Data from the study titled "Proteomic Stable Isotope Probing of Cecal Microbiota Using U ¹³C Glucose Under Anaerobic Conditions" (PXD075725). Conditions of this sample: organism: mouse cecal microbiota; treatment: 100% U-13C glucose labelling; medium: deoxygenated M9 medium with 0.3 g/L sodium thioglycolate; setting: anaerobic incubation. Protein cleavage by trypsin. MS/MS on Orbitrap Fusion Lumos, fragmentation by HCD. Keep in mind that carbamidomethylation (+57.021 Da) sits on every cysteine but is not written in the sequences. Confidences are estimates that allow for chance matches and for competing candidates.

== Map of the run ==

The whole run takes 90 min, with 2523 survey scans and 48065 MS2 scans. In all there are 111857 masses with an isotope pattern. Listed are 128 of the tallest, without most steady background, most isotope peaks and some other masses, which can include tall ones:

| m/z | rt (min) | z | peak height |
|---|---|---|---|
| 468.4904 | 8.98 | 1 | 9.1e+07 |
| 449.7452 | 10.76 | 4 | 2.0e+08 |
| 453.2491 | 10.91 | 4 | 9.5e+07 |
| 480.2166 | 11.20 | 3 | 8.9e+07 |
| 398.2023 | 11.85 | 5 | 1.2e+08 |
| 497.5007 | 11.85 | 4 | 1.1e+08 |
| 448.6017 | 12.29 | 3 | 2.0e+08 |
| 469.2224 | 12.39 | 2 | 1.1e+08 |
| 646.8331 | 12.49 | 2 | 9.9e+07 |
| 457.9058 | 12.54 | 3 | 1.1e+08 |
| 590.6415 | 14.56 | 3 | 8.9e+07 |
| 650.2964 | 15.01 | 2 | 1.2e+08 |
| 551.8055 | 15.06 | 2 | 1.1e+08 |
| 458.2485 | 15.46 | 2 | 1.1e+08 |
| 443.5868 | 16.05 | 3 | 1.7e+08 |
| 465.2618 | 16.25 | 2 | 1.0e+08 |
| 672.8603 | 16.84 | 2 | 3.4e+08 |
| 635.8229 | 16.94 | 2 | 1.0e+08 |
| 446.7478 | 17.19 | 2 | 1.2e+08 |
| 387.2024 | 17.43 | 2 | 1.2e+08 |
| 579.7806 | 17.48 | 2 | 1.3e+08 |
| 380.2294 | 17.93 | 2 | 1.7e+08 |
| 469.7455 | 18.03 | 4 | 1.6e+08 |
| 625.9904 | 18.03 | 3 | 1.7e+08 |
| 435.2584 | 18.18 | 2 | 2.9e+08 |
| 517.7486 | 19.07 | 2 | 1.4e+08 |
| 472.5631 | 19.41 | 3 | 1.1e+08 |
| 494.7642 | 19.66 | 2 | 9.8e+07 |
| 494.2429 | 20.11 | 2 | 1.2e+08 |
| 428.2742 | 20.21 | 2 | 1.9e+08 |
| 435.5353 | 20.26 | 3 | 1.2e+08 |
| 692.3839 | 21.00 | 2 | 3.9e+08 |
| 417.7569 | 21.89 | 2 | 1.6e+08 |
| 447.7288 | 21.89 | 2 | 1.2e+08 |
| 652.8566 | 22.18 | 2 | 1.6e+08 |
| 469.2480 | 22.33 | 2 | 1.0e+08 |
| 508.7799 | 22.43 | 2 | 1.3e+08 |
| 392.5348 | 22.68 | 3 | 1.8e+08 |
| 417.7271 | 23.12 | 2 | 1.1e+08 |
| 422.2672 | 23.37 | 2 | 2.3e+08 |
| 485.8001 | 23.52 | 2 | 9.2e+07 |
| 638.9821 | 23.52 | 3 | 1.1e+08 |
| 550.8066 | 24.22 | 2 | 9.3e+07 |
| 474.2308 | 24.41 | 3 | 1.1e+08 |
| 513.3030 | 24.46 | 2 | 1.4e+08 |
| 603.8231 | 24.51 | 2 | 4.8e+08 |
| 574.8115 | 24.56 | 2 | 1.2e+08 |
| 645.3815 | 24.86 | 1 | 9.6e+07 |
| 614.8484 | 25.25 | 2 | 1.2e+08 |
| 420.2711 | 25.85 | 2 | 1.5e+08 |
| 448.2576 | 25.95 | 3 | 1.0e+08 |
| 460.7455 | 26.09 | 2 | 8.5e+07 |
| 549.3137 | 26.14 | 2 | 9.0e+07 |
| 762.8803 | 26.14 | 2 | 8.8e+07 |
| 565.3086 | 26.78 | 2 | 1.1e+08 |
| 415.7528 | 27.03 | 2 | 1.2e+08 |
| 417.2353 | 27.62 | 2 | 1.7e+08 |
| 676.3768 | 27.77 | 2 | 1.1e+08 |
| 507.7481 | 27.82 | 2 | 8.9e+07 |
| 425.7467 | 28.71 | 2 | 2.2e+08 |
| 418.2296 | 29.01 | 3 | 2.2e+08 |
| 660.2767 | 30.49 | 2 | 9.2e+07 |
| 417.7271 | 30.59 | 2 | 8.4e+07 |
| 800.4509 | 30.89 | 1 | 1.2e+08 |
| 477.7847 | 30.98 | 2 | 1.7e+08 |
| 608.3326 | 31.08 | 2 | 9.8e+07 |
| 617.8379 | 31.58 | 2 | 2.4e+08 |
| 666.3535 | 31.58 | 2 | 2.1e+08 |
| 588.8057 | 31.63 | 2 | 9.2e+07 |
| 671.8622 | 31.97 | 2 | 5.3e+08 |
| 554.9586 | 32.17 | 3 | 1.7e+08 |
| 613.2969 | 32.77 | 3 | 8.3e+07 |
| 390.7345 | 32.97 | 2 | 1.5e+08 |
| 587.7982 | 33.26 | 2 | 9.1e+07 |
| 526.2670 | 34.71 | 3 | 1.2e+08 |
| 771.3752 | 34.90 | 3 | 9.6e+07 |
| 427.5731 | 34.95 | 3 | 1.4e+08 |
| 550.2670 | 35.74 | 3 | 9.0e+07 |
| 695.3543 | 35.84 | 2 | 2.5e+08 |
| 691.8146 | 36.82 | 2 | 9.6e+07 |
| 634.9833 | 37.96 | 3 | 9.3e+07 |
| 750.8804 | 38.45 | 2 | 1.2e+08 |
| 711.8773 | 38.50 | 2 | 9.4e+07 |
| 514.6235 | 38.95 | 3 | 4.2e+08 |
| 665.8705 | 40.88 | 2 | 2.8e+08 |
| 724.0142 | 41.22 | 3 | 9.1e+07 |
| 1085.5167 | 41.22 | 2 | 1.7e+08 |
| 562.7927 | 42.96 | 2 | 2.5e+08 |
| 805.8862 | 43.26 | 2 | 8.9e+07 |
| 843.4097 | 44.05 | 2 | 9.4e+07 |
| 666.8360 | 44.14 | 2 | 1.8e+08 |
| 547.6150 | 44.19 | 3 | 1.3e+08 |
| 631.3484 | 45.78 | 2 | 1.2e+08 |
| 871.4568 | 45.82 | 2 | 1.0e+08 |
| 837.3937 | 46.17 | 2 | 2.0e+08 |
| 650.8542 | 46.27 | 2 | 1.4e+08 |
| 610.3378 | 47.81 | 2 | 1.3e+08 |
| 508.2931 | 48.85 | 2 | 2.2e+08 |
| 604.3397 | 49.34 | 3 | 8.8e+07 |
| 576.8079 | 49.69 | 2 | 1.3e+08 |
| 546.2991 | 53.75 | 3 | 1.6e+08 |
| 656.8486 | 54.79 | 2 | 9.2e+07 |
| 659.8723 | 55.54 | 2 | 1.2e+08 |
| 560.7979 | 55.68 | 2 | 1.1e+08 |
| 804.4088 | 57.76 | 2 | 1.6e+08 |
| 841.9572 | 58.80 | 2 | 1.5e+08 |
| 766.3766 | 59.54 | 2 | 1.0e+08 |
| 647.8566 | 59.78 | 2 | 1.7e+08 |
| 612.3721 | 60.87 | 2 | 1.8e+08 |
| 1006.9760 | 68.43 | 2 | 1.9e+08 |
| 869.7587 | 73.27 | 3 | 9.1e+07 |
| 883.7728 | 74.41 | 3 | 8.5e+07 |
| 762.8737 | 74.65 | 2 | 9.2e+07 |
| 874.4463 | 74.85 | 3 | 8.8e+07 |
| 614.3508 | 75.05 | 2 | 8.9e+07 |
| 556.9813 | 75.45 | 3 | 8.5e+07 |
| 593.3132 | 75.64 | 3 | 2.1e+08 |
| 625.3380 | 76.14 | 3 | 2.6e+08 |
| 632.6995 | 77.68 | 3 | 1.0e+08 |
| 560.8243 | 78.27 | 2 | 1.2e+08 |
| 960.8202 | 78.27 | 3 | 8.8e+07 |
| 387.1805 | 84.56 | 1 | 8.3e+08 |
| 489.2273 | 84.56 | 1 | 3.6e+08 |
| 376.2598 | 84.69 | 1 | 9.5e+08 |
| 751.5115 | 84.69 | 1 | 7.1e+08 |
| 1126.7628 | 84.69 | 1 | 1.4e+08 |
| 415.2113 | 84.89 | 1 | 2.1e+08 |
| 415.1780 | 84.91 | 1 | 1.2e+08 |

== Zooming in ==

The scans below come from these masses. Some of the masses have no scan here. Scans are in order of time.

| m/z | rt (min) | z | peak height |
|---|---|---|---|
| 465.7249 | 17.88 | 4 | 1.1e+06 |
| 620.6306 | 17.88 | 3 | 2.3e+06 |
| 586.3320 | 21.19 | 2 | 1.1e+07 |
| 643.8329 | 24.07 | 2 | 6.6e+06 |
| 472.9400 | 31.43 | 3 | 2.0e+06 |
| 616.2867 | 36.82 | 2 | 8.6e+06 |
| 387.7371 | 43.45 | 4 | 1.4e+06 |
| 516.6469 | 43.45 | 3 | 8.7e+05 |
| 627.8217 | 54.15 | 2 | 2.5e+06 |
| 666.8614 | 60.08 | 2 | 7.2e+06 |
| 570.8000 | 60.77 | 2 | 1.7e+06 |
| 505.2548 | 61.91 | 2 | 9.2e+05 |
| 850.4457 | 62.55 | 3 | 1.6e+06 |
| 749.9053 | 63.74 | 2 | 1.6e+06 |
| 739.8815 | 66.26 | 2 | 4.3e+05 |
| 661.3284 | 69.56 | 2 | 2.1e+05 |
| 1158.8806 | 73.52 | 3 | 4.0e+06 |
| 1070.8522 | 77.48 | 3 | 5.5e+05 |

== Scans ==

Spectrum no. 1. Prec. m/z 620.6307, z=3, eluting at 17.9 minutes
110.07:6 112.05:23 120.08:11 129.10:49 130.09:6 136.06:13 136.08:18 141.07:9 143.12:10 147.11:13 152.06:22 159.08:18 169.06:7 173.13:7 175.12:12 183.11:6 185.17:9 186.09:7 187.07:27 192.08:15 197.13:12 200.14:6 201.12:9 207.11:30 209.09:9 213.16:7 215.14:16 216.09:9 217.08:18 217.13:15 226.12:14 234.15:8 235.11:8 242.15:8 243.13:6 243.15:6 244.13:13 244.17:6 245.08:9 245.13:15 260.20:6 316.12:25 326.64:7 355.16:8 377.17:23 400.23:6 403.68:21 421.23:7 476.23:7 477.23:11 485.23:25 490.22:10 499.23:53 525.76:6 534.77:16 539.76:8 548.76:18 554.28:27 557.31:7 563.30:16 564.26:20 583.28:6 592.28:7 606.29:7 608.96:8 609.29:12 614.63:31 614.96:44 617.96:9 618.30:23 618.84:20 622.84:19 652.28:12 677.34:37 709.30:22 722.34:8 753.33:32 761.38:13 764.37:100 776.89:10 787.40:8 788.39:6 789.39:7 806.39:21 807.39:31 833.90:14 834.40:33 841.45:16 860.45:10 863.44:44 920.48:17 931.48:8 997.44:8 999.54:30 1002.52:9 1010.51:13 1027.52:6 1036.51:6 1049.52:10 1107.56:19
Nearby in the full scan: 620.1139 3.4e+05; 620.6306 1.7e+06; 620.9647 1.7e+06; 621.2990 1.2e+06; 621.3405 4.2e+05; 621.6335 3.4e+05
Shortlist:
1) DEGGRHTPFVSNYRPQ: 0.99
Fragment matches:
244.13 → y2
400.23 → y3
563.30 → y4
677.34 → y5
764.37 → y6
863.44 → y7
1010.51 → y8
1107.56 → y9
554.28 → y9++
245.08 → b2
652.28 → b6
326.64 → b6++
753.33 → b7
377.17 → b7++
997.44 → b9
499.23 → b9++
548.76 → b10++
592.28 → b11++
226.12 → y2-H2O
490.22 → b9-H2O++
539.76 → b10-H2O++
583.28 → b11-H2O++
217.08 → a2
614.63 → p-H2O+++
614.96 → p-NH3+++
110.07 → Imm-H
120.08 → Imm-F
136.08 → Imm-Y

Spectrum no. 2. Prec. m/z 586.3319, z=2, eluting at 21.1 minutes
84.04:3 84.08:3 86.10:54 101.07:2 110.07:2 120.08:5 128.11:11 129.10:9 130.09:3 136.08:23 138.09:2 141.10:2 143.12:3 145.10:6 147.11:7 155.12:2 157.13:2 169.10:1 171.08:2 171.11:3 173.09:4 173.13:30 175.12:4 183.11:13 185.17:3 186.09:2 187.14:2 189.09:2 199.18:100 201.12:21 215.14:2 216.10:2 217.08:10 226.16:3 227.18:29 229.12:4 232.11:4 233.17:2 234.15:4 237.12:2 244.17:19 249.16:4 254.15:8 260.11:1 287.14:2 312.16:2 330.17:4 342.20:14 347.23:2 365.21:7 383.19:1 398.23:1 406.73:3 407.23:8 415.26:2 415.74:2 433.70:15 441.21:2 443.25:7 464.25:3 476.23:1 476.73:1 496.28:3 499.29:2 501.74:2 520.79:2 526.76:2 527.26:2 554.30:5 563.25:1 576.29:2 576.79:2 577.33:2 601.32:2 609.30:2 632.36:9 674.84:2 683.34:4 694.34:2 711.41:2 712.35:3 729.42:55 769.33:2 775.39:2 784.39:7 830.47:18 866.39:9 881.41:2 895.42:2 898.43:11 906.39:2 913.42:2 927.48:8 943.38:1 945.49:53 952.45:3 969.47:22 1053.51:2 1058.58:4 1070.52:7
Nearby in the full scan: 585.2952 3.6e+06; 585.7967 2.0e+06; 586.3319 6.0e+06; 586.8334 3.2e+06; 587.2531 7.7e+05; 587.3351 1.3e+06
Shortlist:
1) IIDTPPSTISK: 0.99
Fragment matches:
147.11 → y1
234.15 → y2
347.23 → y3
632.36 → y6
729.42 → y7
365.21 → y7++
830.47 → y8
415.74 → y8++
945.49 → y9
1058.58 → y10
227.18 → b2
342.20 → b3
443.25 → b4
129.10 → y1-H2O
130.09 → y1-NH3
711.41 → y7-H2O
406.73 → y8-H2O++
927.48 → y9-H2O
464.25 → y9-H2O++
520.79 → y10-H2O++
199.18 → a2
415.26 → a4
577.33 → p-H2O++
171.08 → int ST-H2O
173.13 → int IS-CO
183.11 → int IS-H2O
187.14 → int TI-CO
189.09 → int ST
201.12 → int IS
215.14 → int TI
217.08 → int DT
229.12 → int ID
312.16 → int IDT-H2O
330.17 → int IDT
383.19 → int TPPS
496.28 → int PPSTI
84.08 → Imm-K-NH3
86.10 → Imm-L/I

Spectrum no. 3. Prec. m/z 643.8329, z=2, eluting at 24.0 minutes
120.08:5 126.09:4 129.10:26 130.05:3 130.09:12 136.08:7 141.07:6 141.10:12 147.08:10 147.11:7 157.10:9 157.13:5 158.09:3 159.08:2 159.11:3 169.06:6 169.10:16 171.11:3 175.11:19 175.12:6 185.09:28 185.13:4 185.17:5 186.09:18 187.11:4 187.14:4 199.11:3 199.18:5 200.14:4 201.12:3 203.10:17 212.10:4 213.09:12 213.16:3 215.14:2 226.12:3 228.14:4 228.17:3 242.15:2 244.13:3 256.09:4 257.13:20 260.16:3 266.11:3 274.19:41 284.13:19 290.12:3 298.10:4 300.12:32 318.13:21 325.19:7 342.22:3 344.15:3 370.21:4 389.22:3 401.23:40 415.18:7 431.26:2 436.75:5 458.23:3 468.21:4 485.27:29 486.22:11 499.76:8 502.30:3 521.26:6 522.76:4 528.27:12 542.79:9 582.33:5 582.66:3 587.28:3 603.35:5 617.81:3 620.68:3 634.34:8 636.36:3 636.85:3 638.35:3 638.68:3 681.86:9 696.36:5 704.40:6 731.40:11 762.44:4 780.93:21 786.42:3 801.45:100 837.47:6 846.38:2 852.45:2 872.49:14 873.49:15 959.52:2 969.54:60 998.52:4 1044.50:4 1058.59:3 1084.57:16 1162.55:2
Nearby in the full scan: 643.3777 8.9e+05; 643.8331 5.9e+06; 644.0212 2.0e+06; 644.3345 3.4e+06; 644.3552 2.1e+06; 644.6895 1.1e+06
Shortlist:
1) TTDPAPTTLDVR: 0.99
Fragment matches:
175.12 → y1
274.19 → y2
389.22 → y3
502.30 → y4
603.35 → y5
704.40 → y6
801.45 → y7
401.23 → y7++
872.49 → y8
436.75 → y8++
969.54 → y9
485.27 → y9++
1084.57 → y10
542.79 → y10++
203.10 → b2
318.13 → b3
415.18 → b4
486.22 → b5
158.09 → y1-NH3
185.09 → b2-H2O
300.12 → b3-H2O
468.21 → b5-H2O
175.11 → a2
458.23 → a5
141.10 → int PA-CO
169.10 → int PA
171.11 → int PT-CO
187.14 → int TL-CO
199.11 → int PT
213.09 → int DP
215.14 → int TL
284.13 → int DPA
528.27 → int PTTLD
873.49 → y8 M+1

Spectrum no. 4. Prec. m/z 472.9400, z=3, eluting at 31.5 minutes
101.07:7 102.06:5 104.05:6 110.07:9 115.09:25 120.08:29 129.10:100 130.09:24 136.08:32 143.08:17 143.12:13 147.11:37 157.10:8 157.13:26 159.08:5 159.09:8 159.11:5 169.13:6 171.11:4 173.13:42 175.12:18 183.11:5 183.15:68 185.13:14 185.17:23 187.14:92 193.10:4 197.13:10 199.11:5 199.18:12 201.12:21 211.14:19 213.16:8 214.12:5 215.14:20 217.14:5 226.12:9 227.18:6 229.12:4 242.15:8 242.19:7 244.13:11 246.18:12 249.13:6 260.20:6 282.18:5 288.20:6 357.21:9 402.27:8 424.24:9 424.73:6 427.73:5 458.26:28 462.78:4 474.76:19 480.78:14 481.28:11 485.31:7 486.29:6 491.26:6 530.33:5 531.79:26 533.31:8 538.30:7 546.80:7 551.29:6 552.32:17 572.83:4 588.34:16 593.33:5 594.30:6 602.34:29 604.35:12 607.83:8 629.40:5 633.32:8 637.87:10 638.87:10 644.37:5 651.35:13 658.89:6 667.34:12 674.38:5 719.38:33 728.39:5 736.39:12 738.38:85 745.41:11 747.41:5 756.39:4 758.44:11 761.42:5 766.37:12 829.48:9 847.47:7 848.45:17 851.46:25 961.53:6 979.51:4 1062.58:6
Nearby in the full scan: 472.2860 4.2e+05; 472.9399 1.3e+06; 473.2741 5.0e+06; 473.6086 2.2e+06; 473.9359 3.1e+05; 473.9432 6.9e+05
Shortlist:
1) AAVITLSKDELTR: 0.90
Fragment matches:
175.12 → y1
633.32 → y5
761.42 → y6
848.45 → y7
424.73 → y7++
961.53 → y8
1062.58 → y9
531.79 → y9++
588.34 → y10++
637.87 → y11++
143.08 → b2
242.15 → b3
115.09 → a2
102.06 → Imm-E

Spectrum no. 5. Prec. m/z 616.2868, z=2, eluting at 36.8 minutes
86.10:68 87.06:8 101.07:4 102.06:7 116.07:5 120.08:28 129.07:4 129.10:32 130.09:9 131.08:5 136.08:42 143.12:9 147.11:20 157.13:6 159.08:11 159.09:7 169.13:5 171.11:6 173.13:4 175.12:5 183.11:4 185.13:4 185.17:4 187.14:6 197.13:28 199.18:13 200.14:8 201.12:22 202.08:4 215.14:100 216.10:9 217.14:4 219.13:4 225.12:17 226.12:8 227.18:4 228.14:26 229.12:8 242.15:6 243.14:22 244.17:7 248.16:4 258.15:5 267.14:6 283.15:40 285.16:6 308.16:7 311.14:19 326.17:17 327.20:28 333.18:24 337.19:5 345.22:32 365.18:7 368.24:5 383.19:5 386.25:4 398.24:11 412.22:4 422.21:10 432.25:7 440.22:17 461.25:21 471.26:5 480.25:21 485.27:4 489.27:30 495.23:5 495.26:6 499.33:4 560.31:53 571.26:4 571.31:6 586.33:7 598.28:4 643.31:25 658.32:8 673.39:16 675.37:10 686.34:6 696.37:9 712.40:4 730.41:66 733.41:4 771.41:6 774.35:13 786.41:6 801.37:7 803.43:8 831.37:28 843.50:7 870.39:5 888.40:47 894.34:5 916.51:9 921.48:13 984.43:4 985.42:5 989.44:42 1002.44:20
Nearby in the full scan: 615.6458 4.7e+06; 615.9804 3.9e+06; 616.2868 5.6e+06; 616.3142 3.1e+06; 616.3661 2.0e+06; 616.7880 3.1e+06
Shortlist:
1) ELTGGMYFGEK: 0.99
Fragment matches:
147.11 → y1
333.18 → y3
480.25 → y4
643.31 → y5
774.35 → y6
831.37 → y7
888.40 → y8
989.44 → y9
495.23 → y9++
243.14 → b2
129.10 → y1-H2O
130.09 → y1-NH3
258.15 → y2-H2O
870.39 → y8-H2O
225.12 → b2-H2O
326.17 → b3-H2O
383.19 → b4-H2O
440.22 → b5-H2O
571.26 → b6-H2O
102.06 → a1
215.14 → a2
131.08 → int TG-CO
159.08 → int TG
216.10 → int TGG
283.15 → int YF-CO
311.14 → int YF
86.10 → Imm-L/I
120.08 → Imm-F
136.08 → Imm-Y

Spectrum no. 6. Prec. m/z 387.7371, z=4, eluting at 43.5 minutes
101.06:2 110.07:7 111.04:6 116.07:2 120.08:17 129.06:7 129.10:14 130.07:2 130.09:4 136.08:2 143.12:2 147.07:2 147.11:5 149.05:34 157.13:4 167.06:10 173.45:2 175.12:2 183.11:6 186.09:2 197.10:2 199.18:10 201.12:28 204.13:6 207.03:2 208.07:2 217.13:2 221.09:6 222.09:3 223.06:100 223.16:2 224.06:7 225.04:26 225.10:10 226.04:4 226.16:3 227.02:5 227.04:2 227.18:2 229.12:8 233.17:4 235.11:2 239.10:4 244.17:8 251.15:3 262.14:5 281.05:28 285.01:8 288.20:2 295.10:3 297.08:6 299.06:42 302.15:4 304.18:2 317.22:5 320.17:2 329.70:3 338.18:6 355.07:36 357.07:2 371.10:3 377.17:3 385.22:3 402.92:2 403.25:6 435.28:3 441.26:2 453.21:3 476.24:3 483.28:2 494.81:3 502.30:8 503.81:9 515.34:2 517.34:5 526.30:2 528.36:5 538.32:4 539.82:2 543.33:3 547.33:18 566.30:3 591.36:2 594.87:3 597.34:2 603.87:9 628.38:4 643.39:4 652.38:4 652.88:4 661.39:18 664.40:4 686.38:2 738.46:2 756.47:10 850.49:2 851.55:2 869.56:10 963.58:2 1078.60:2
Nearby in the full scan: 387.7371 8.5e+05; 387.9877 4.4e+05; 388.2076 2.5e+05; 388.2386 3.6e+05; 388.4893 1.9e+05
Shortlist:
1) ILDLSHLLDRKPK: 0.99
Fragment matches:
147.11 → y1
244.17 → y2
528.36 → y4
643.39 → y5
756.47 → y6
869.56 → y7
435.28 → y7++
503.81 → y8++
547.33 → y9++
603.87 → y10++
402.92 → y10+++
661.39 → y11++
441.26 → y11+++
227.18 → b2
129.10 → y1-H2O
130.09 → y1-NH3
226.16 → y2-H2O
738.46 → y6-H2O
851.55 → y7-H2O
494.81 → y8-H2O++
538.32 → y9-H2O++
594.87 → y10-H2O++
652.38 → y11-H2O++
199.18 → a2
320.17 → int LSH-H2O
338.18 → int LSH
453.21 → int DLSH
110.07 → Imm-H
652.88 → y11-H2O++ M+1

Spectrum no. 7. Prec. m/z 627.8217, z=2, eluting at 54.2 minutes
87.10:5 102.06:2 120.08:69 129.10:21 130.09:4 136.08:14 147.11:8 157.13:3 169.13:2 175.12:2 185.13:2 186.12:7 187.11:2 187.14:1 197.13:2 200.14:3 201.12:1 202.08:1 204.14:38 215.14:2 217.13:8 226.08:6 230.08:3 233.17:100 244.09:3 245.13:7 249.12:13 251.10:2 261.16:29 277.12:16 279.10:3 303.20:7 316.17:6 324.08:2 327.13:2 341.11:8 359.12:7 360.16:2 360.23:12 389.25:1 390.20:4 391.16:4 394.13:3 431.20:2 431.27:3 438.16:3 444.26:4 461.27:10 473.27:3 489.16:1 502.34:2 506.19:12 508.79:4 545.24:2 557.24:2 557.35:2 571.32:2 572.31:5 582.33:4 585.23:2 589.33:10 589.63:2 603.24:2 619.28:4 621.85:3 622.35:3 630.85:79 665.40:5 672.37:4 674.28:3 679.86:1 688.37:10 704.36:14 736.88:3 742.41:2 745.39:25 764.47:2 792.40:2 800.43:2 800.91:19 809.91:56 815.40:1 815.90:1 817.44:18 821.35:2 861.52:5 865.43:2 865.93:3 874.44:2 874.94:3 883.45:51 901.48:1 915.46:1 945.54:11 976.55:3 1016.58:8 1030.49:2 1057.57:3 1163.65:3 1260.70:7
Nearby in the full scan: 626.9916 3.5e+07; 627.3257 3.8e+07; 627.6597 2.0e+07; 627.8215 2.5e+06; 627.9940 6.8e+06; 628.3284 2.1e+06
Shortlist:
1) YDDPVYLITR: 0.90
Fragment matches:
175.12 → y1
389.25 → y3
502.34 → y4
665.40 → y5
764.47 → y6
861.52 → y7
431.27 → y7++
976.55 → y8
279.10 → b2
394.13 → b3
251.10 → a2
136.08 → Imm-Y
Apparently also in the isolation window: IFENDPFAKLDQTGVGK (3+), giving y1 147.11, y2 204.14, b2 261.16, y3 303.20, y4 360.23, b3 390.20, y5 461.27, y6 589.33, b5 619.28, y7 704.36, y8 817.44, y9 945.54, y10 1016.58, y11 1163.65, y12 1260.70

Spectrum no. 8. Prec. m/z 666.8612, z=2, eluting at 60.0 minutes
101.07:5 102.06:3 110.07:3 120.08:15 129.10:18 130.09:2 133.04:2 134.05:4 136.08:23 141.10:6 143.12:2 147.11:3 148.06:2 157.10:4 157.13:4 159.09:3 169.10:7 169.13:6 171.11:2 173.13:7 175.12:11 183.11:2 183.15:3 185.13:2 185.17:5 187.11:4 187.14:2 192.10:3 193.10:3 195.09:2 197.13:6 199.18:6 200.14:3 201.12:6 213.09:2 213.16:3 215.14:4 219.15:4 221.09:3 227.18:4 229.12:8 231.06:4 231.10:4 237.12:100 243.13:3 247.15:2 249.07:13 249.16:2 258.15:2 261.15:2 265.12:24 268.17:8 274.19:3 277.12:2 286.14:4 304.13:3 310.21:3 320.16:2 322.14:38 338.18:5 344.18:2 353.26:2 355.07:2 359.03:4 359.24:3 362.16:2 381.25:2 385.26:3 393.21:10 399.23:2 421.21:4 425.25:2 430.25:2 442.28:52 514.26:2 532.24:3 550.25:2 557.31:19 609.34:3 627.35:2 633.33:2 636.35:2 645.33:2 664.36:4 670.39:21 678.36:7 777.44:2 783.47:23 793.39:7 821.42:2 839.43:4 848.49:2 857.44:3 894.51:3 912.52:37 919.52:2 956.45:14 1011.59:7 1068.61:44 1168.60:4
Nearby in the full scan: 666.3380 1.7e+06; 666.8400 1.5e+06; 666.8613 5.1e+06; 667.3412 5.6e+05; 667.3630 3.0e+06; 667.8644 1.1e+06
Shortlist:
1) TYGVELLDGPLR: 0.99
Fragment matches:
175.12 → y1
385.26 → y3
442.28 → y4
557.31 → y5
670.39 → y6
783.47 → y7
912.52 → y8
1011.59 → y9
1068.61 → y10
265.12 → b2
322.14 → b3
421.21 → b4
550.25 → b5
425.25 → y4-NH3
894.51 → y8-H2O
304.13 → b3-H2O
532.24 → b5-H2O
645.33 → b6-H2O
237.12 → a2
393.21 → a4
129.10 → int GV-CO
157.10 → int GV
193.10 → int YG-CO
199.18 → int LL-CO
201.12 → int VE-CO
215.14 → int EL-CO
221.09 → int YG
227.18 → int LL
229.12 → int VE
243.13 → int EL
268.17 → int GPL
286.14 → int GVE
320.16 → int YGV
399.23 → int GVEL
102.06 → Imm-E
136.08 → Imm-Y

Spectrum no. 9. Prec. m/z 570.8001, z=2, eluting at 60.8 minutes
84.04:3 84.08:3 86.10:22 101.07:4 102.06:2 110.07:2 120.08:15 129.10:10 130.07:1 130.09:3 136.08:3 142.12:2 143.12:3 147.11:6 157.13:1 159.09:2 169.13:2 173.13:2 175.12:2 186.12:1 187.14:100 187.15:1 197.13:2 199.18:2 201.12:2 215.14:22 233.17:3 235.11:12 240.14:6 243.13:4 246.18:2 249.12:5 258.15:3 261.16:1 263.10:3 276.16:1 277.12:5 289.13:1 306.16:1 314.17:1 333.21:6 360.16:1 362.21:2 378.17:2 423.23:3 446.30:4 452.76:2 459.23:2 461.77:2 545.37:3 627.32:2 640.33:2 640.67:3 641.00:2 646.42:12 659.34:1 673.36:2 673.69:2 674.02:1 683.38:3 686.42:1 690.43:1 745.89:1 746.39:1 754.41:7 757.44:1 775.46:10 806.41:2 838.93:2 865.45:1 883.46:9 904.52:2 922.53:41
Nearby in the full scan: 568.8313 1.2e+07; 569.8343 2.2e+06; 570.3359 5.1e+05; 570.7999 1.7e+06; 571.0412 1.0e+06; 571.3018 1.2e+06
Shortlist:
1) GSIEAIFFEK: 0.99
Fragment matches:
147.11 → y1
276.16 → y2
423.23 → y3
683.38 → y5
754.41 → y6
883.46 → y7
258.15 → b3
865.45 → b8
129.10 → y1-H2O
130.09 → y1-NH3
240.14 → b3-H2O
84.04 → Imm-E-H2O
84.08 → Imm-K-NH3
86.10 → Imm-L/I
102.06 → Imm-E
120.08 → Imm-F

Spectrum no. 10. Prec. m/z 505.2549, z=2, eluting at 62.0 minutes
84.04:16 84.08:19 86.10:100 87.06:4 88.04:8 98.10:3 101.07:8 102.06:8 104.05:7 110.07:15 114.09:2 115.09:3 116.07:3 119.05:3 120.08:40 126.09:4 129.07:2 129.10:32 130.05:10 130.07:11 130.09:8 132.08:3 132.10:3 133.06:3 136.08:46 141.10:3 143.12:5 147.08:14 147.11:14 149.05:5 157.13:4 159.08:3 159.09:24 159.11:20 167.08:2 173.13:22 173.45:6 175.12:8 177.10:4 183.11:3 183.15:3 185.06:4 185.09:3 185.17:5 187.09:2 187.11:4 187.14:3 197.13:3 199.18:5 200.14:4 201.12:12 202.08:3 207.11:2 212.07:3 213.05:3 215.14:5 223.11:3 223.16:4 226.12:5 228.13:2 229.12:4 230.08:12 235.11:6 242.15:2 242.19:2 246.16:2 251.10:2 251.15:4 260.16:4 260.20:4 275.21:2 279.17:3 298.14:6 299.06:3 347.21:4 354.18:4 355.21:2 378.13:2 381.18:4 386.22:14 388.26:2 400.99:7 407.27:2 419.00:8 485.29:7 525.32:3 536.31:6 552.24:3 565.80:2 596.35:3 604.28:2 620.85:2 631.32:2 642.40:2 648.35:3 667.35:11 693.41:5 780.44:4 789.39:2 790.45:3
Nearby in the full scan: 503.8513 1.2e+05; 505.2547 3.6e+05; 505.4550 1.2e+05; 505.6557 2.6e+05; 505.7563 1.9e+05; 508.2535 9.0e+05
Shortlist:
1) DNIMEFLK: 0.99
Fragment matches:
147.11 → y1
260.20 → y2
407.27 → y3
536.31 → y4
667.35 → y5
780.44 → y6
230.08 → b2
129.10 → y1-H2O
130.09 → y1-NH3
242.19 → y2-H2O
212.07 → b2-H2O
213.05 → b2-NH3
88.04 → a1
202.08 → a2
84.04 → Imm-E-H2O
84.08 → Imm-K-NH3
86.10 → Imm-L/I
87.06 → Imm-N
102.06 → Imm-E
104.05 → Imm-M
120.08 → Imm-F

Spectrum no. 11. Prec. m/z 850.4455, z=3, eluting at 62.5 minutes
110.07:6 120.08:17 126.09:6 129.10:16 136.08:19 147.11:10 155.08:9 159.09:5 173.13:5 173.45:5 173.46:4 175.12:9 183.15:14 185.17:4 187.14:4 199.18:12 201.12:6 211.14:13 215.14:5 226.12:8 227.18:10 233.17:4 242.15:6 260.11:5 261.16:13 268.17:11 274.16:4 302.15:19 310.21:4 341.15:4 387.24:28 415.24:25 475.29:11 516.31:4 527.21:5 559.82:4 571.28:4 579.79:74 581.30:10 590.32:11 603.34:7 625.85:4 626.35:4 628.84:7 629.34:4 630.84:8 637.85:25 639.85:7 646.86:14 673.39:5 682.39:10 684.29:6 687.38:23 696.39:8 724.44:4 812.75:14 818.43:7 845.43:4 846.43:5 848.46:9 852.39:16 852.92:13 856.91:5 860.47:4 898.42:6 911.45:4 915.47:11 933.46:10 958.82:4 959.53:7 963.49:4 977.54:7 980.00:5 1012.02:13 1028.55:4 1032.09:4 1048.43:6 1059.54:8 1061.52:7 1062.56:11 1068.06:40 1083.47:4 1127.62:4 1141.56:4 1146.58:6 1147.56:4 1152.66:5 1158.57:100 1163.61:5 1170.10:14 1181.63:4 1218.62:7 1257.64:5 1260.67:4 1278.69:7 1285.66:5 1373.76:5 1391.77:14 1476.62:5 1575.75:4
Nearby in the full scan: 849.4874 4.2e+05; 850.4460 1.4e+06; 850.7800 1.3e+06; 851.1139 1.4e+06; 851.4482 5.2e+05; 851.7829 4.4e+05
Shortlist:
1) LPGFPIVLHGSSSVPQDEVDTINK: 0.99
Fragment matches:
147.11 → y1
261.16 → y2
475.29 → y4
590.32 → y5
818.43 → y7
933.46 → y8
1061.52 → y9
1158.57 → y10
579.79 → y10++
1257.64 → y11
1575.75 → y15
856.91 → y16++
1068.06 → y20++
1170.10 → y22++
1218.62 → y23++
812.75 → y23+++
211.14 → b2
268.17 → b3
415.24 → b4
724.44 → b7
516.31 → b10++
559.82 → b11++
603.34 → b12++
646.86 → b13++
1391.77 → b14
696.39 → b14++
129.10 → y1-H2O
571.28 → y10-NH3++
1059.54 → y20-NH3++
637.85 → b13-H2O++
1373.76 → b14-H2O
687.38 → b14-H2O++
183.15 → a2
387.24 → a4
155.08 → int PG
187.14 → int TI-CO
215.14 → int TI
226.12 → int PQ
302.15 → int PGF
310.21 → int PIV
341.15 → int PQD
684.29 → int PQDEVD
110.07 → Imm-H
120.08 → Imm-F

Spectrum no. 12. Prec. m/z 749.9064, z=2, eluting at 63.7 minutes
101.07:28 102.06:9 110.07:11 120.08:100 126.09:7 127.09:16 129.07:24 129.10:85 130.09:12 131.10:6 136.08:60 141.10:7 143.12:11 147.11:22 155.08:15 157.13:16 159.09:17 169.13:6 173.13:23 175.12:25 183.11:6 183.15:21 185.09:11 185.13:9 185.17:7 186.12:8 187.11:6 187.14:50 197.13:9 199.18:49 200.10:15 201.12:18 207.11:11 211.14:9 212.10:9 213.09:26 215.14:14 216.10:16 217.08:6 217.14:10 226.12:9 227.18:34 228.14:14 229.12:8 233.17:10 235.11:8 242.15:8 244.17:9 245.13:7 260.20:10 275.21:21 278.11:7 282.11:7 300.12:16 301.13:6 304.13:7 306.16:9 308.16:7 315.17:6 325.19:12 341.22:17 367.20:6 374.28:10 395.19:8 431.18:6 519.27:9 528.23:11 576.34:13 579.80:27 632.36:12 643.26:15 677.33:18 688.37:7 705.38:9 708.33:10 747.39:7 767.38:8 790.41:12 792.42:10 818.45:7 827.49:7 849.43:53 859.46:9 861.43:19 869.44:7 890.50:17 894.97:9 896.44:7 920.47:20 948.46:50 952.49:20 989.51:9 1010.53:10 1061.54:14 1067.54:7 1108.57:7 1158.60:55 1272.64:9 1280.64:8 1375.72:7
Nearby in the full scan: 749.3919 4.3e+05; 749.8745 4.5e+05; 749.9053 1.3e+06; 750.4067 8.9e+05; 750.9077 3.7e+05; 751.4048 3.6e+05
Shortlist:
1) LLNPLSNDLNVMR: 0.99
Fragment matches:
175.12 → y1
306.16 → y2
519.27 → y4
632.36 → y5
747.39 → y6
861.43 → y7
948.46 → y8
1061.54 → y9
1158.60 → y10
579.80 → y10++
1272.64 → y11
227.18 → b2
341.22 → b3
199.18 → a2
315.17 → int LSN
325.19 → int LNP

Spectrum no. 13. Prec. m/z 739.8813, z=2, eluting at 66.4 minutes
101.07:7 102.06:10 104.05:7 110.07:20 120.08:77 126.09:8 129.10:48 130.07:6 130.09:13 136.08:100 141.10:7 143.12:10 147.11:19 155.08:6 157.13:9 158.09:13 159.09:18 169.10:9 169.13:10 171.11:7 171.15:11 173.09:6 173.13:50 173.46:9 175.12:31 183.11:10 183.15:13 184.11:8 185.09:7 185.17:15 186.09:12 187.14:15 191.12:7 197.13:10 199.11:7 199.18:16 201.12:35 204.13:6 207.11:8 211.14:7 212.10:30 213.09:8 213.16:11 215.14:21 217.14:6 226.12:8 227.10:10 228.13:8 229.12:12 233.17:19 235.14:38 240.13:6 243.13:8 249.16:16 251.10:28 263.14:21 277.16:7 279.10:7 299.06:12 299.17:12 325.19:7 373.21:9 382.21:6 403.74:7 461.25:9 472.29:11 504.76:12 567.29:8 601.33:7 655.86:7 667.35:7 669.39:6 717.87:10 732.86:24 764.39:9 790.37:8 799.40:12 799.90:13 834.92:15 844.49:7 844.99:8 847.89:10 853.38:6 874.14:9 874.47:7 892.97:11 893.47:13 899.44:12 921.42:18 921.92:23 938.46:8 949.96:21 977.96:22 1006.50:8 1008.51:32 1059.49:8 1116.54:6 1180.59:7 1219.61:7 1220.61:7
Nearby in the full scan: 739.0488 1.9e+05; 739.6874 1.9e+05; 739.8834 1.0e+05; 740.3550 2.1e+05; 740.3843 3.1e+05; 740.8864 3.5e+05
Shortlist:
1) NAITLLMGEYPEK: 0.90
Fragment matches:
147.11 → y1
373.21 → y3
853.38 → y7
1180.59 → y10
186.09 → b2
299.17 → b3
129.10 → y1-H2O
130.09 → y1-NH3
382.21 → b4-H2O
158.09 → a2
102.06 → Imm-E
104.05 → Imm-M
136.08 → Imm-Y
Apparently also in the isolation window: FLPNPFYEPSLR (2+), giving y1 175.12, y4 472.29, y5 601.33, y6 764.39, y8 1008.51, y10 1219.61

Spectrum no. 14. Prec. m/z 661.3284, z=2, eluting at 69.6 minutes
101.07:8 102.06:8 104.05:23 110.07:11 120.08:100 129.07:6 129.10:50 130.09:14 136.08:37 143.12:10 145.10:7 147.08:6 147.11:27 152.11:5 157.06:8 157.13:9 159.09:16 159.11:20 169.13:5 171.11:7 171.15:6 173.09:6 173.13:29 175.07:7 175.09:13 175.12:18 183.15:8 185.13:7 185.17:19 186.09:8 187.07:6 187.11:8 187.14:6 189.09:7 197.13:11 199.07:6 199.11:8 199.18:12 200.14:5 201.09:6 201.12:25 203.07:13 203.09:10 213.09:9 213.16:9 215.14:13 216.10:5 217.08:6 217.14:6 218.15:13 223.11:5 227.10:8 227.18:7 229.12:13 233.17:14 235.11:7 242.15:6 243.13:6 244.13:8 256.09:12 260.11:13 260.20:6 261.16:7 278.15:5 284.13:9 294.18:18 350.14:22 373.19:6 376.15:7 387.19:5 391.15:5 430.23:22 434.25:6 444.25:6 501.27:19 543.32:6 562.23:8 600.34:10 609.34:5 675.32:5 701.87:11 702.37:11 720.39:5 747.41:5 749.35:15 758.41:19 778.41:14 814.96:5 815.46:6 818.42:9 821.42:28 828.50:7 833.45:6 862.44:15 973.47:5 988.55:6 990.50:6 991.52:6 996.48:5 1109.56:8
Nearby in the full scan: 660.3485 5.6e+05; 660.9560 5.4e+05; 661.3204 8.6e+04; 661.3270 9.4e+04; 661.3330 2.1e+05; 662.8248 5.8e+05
Shortlist:
1) SLMQLAEDMGVK: 0.90
Fragment matches:
147.11 → y1
434.25 → y4
749.35 → y7
862.44 → y8
990.50 → y9
201.12 → b2
129.10 → y1-H2O
130.09 → y1-NH3
973.47 → y9-NH3
173.13 → a2
101.07 → Imm-Q
102.06 → Imm-E
104.05 → Imm-M

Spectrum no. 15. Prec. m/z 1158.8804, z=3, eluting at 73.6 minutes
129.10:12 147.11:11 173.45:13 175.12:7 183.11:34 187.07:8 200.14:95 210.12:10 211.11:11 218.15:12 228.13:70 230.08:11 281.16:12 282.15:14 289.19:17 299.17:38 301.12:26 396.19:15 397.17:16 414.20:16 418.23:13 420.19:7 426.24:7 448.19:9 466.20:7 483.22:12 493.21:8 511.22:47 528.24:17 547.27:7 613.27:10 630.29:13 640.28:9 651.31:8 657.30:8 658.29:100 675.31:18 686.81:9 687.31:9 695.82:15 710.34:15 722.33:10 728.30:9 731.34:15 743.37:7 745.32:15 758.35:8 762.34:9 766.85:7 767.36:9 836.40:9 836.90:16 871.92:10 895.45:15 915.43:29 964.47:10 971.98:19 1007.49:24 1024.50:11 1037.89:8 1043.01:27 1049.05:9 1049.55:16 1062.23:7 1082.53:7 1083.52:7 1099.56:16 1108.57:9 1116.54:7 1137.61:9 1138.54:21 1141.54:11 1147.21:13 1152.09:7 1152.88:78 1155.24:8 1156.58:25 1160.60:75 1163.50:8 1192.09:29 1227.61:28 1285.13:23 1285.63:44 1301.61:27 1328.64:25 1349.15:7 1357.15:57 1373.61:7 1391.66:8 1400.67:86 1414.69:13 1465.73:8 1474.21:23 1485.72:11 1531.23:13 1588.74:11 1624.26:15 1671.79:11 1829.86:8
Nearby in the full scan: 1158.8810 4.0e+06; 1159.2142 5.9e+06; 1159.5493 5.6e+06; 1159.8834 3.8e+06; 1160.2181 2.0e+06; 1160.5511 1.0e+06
Shortlist:
1) QVADNFSGSDAANLAALSAGEALYNEGKYEEAAK: 0.99
Fragment matches:
147.11 → y1
218.15 → y2
289.19 → y3
418.23 → y4
547.27 → y5
710.34 → y6
895.45 → y8
1024.50 → y9
1138.54 → y10
1301.61 → y11
651.31 → y11++
1414.69 → y12
1485.72 → y13
743.37 → y13++
1671.79 → y15
836.40 → y15++
871.92 → y16++
1829.86 → y17
915.43 → y17++
971.98 → y18++
1007.49 → y19++
1043.01 → y20++
1099.56 → y21++
1156.58 → y22++
1192.09 → y23++
1227.61 → y24++
1285.13 → y25++
1328.64 → y26++
1357.15 → y27++
1400.67 → y28++
1474.21 → y29++
1531.23 → y30++
1588.74 → y31++
1624.26 → y32++
228.13 → b2
299.17 → b3
414.20 → b4
528.24 → b5
675.31 → b6
762.34 → b7
1163.50 → b12
129.10 → y1-H2O
1391.66 → y28-H2O++
210.12 → b2-H2O
211.11 → b2-NH3
281.16 → b3-H2O
282.15 → b3-NH3
396.19 → b4-H2O
397.17 → b4-NH3
511.22 → b5-NH3
657.30 → b6-H2O
658.29 → b6-NH3
745.32 → b7-NH3
1373.61 → b14-NH3
200.14 → a2
1152.88 → p-H2O+++
187.07 → int AD
230.08 → int DN
301.12 → int ADN
448.19 → int ADNF
836.90 → y15++ M+1
1285.63 → y25++ M+1

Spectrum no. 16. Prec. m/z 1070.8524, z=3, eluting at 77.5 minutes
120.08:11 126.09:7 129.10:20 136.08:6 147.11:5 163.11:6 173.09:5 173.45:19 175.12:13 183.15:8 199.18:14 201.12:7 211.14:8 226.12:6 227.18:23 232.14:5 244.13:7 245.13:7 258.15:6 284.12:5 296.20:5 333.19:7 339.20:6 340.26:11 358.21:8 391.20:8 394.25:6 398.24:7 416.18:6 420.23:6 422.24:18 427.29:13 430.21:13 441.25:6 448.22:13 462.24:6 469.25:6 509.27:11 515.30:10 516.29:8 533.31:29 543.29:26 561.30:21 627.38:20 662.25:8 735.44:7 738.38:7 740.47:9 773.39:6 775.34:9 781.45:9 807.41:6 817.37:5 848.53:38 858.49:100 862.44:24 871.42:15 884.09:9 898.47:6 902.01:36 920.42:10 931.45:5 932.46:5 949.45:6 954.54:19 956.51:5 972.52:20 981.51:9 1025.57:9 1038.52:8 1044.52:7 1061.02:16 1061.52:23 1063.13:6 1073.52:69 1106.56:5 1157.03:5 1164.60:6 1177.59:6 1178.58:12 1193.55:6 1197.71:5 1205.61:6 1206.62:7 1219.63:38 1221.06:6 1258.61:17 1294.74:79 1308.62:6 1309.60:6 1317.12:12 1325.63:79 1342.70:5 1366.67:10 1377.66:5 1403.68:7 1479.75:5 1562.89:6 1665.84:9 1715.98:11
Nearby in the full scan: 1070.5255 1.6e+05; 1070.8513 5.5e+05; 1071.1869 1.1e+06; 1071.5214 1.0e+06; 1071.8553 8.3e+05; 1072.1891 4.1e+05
Shortlist:
1) LGSFGVPLQQMGEFLNLADEQEGQTKMDK: 0.90
Fragment matches:
147.11 → y1
807.41 → y7
1193.55 → y10
1325.63 → y23++
1403.68 → y25++
258.15 → b3
462.24 → b5
561.30 → b6
129.10 → y1-H2O
244.13 → y2-H2O
1317.12 → y23-NH3++
543.29 → b6-H2O
533.31 → a6
120.08 → Imm-F

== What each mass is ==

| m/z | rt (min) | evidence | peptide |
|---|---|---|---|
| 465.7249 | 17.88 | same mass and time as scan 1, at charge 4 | DEGGRHTPFVSNYRPQ |
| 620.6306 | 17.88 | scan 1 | DEGGRHTPFVSNYRPQ |
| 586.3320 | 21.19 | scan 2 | IIDTPPSTISK |
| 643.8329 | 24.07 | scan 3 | TTDPAPTTLDVR |
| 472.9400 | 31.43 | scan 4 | AAVITLSKDELTR |
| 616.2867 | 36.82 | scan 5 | ELTGGMYFGEK |
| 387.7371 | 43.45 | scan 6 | ILDLSHLLDRKPK |
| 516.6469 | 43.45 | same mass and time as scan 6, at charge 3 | ILDLSHLLDRKPK |
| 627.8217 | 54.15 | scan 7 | YDDPVYLITR |
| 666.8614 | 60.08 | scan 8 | TYGVELLDGPLR |
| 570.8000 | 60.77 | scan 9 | GSIEAIFFEK |
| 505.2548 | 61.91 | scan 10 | DNIMEFLK |
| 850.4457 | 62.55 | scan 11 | LPGFPIVLHGSSSVPQDEVDTINK |
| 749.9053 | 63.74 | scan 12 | LLNPLSNDLNVMR |
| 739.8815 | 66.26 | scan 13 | NAITLLMGEYPEK |
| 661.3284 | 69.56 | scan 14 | SLMQLAEDMGVK |
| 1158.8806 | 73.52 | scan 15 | QVADNFSGSDAANLAALSAGEALYNEGKYEEAAK |
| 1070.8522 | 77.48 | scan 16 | LGSFGVPLQQMGEFLNLADEQEGQTKMDK |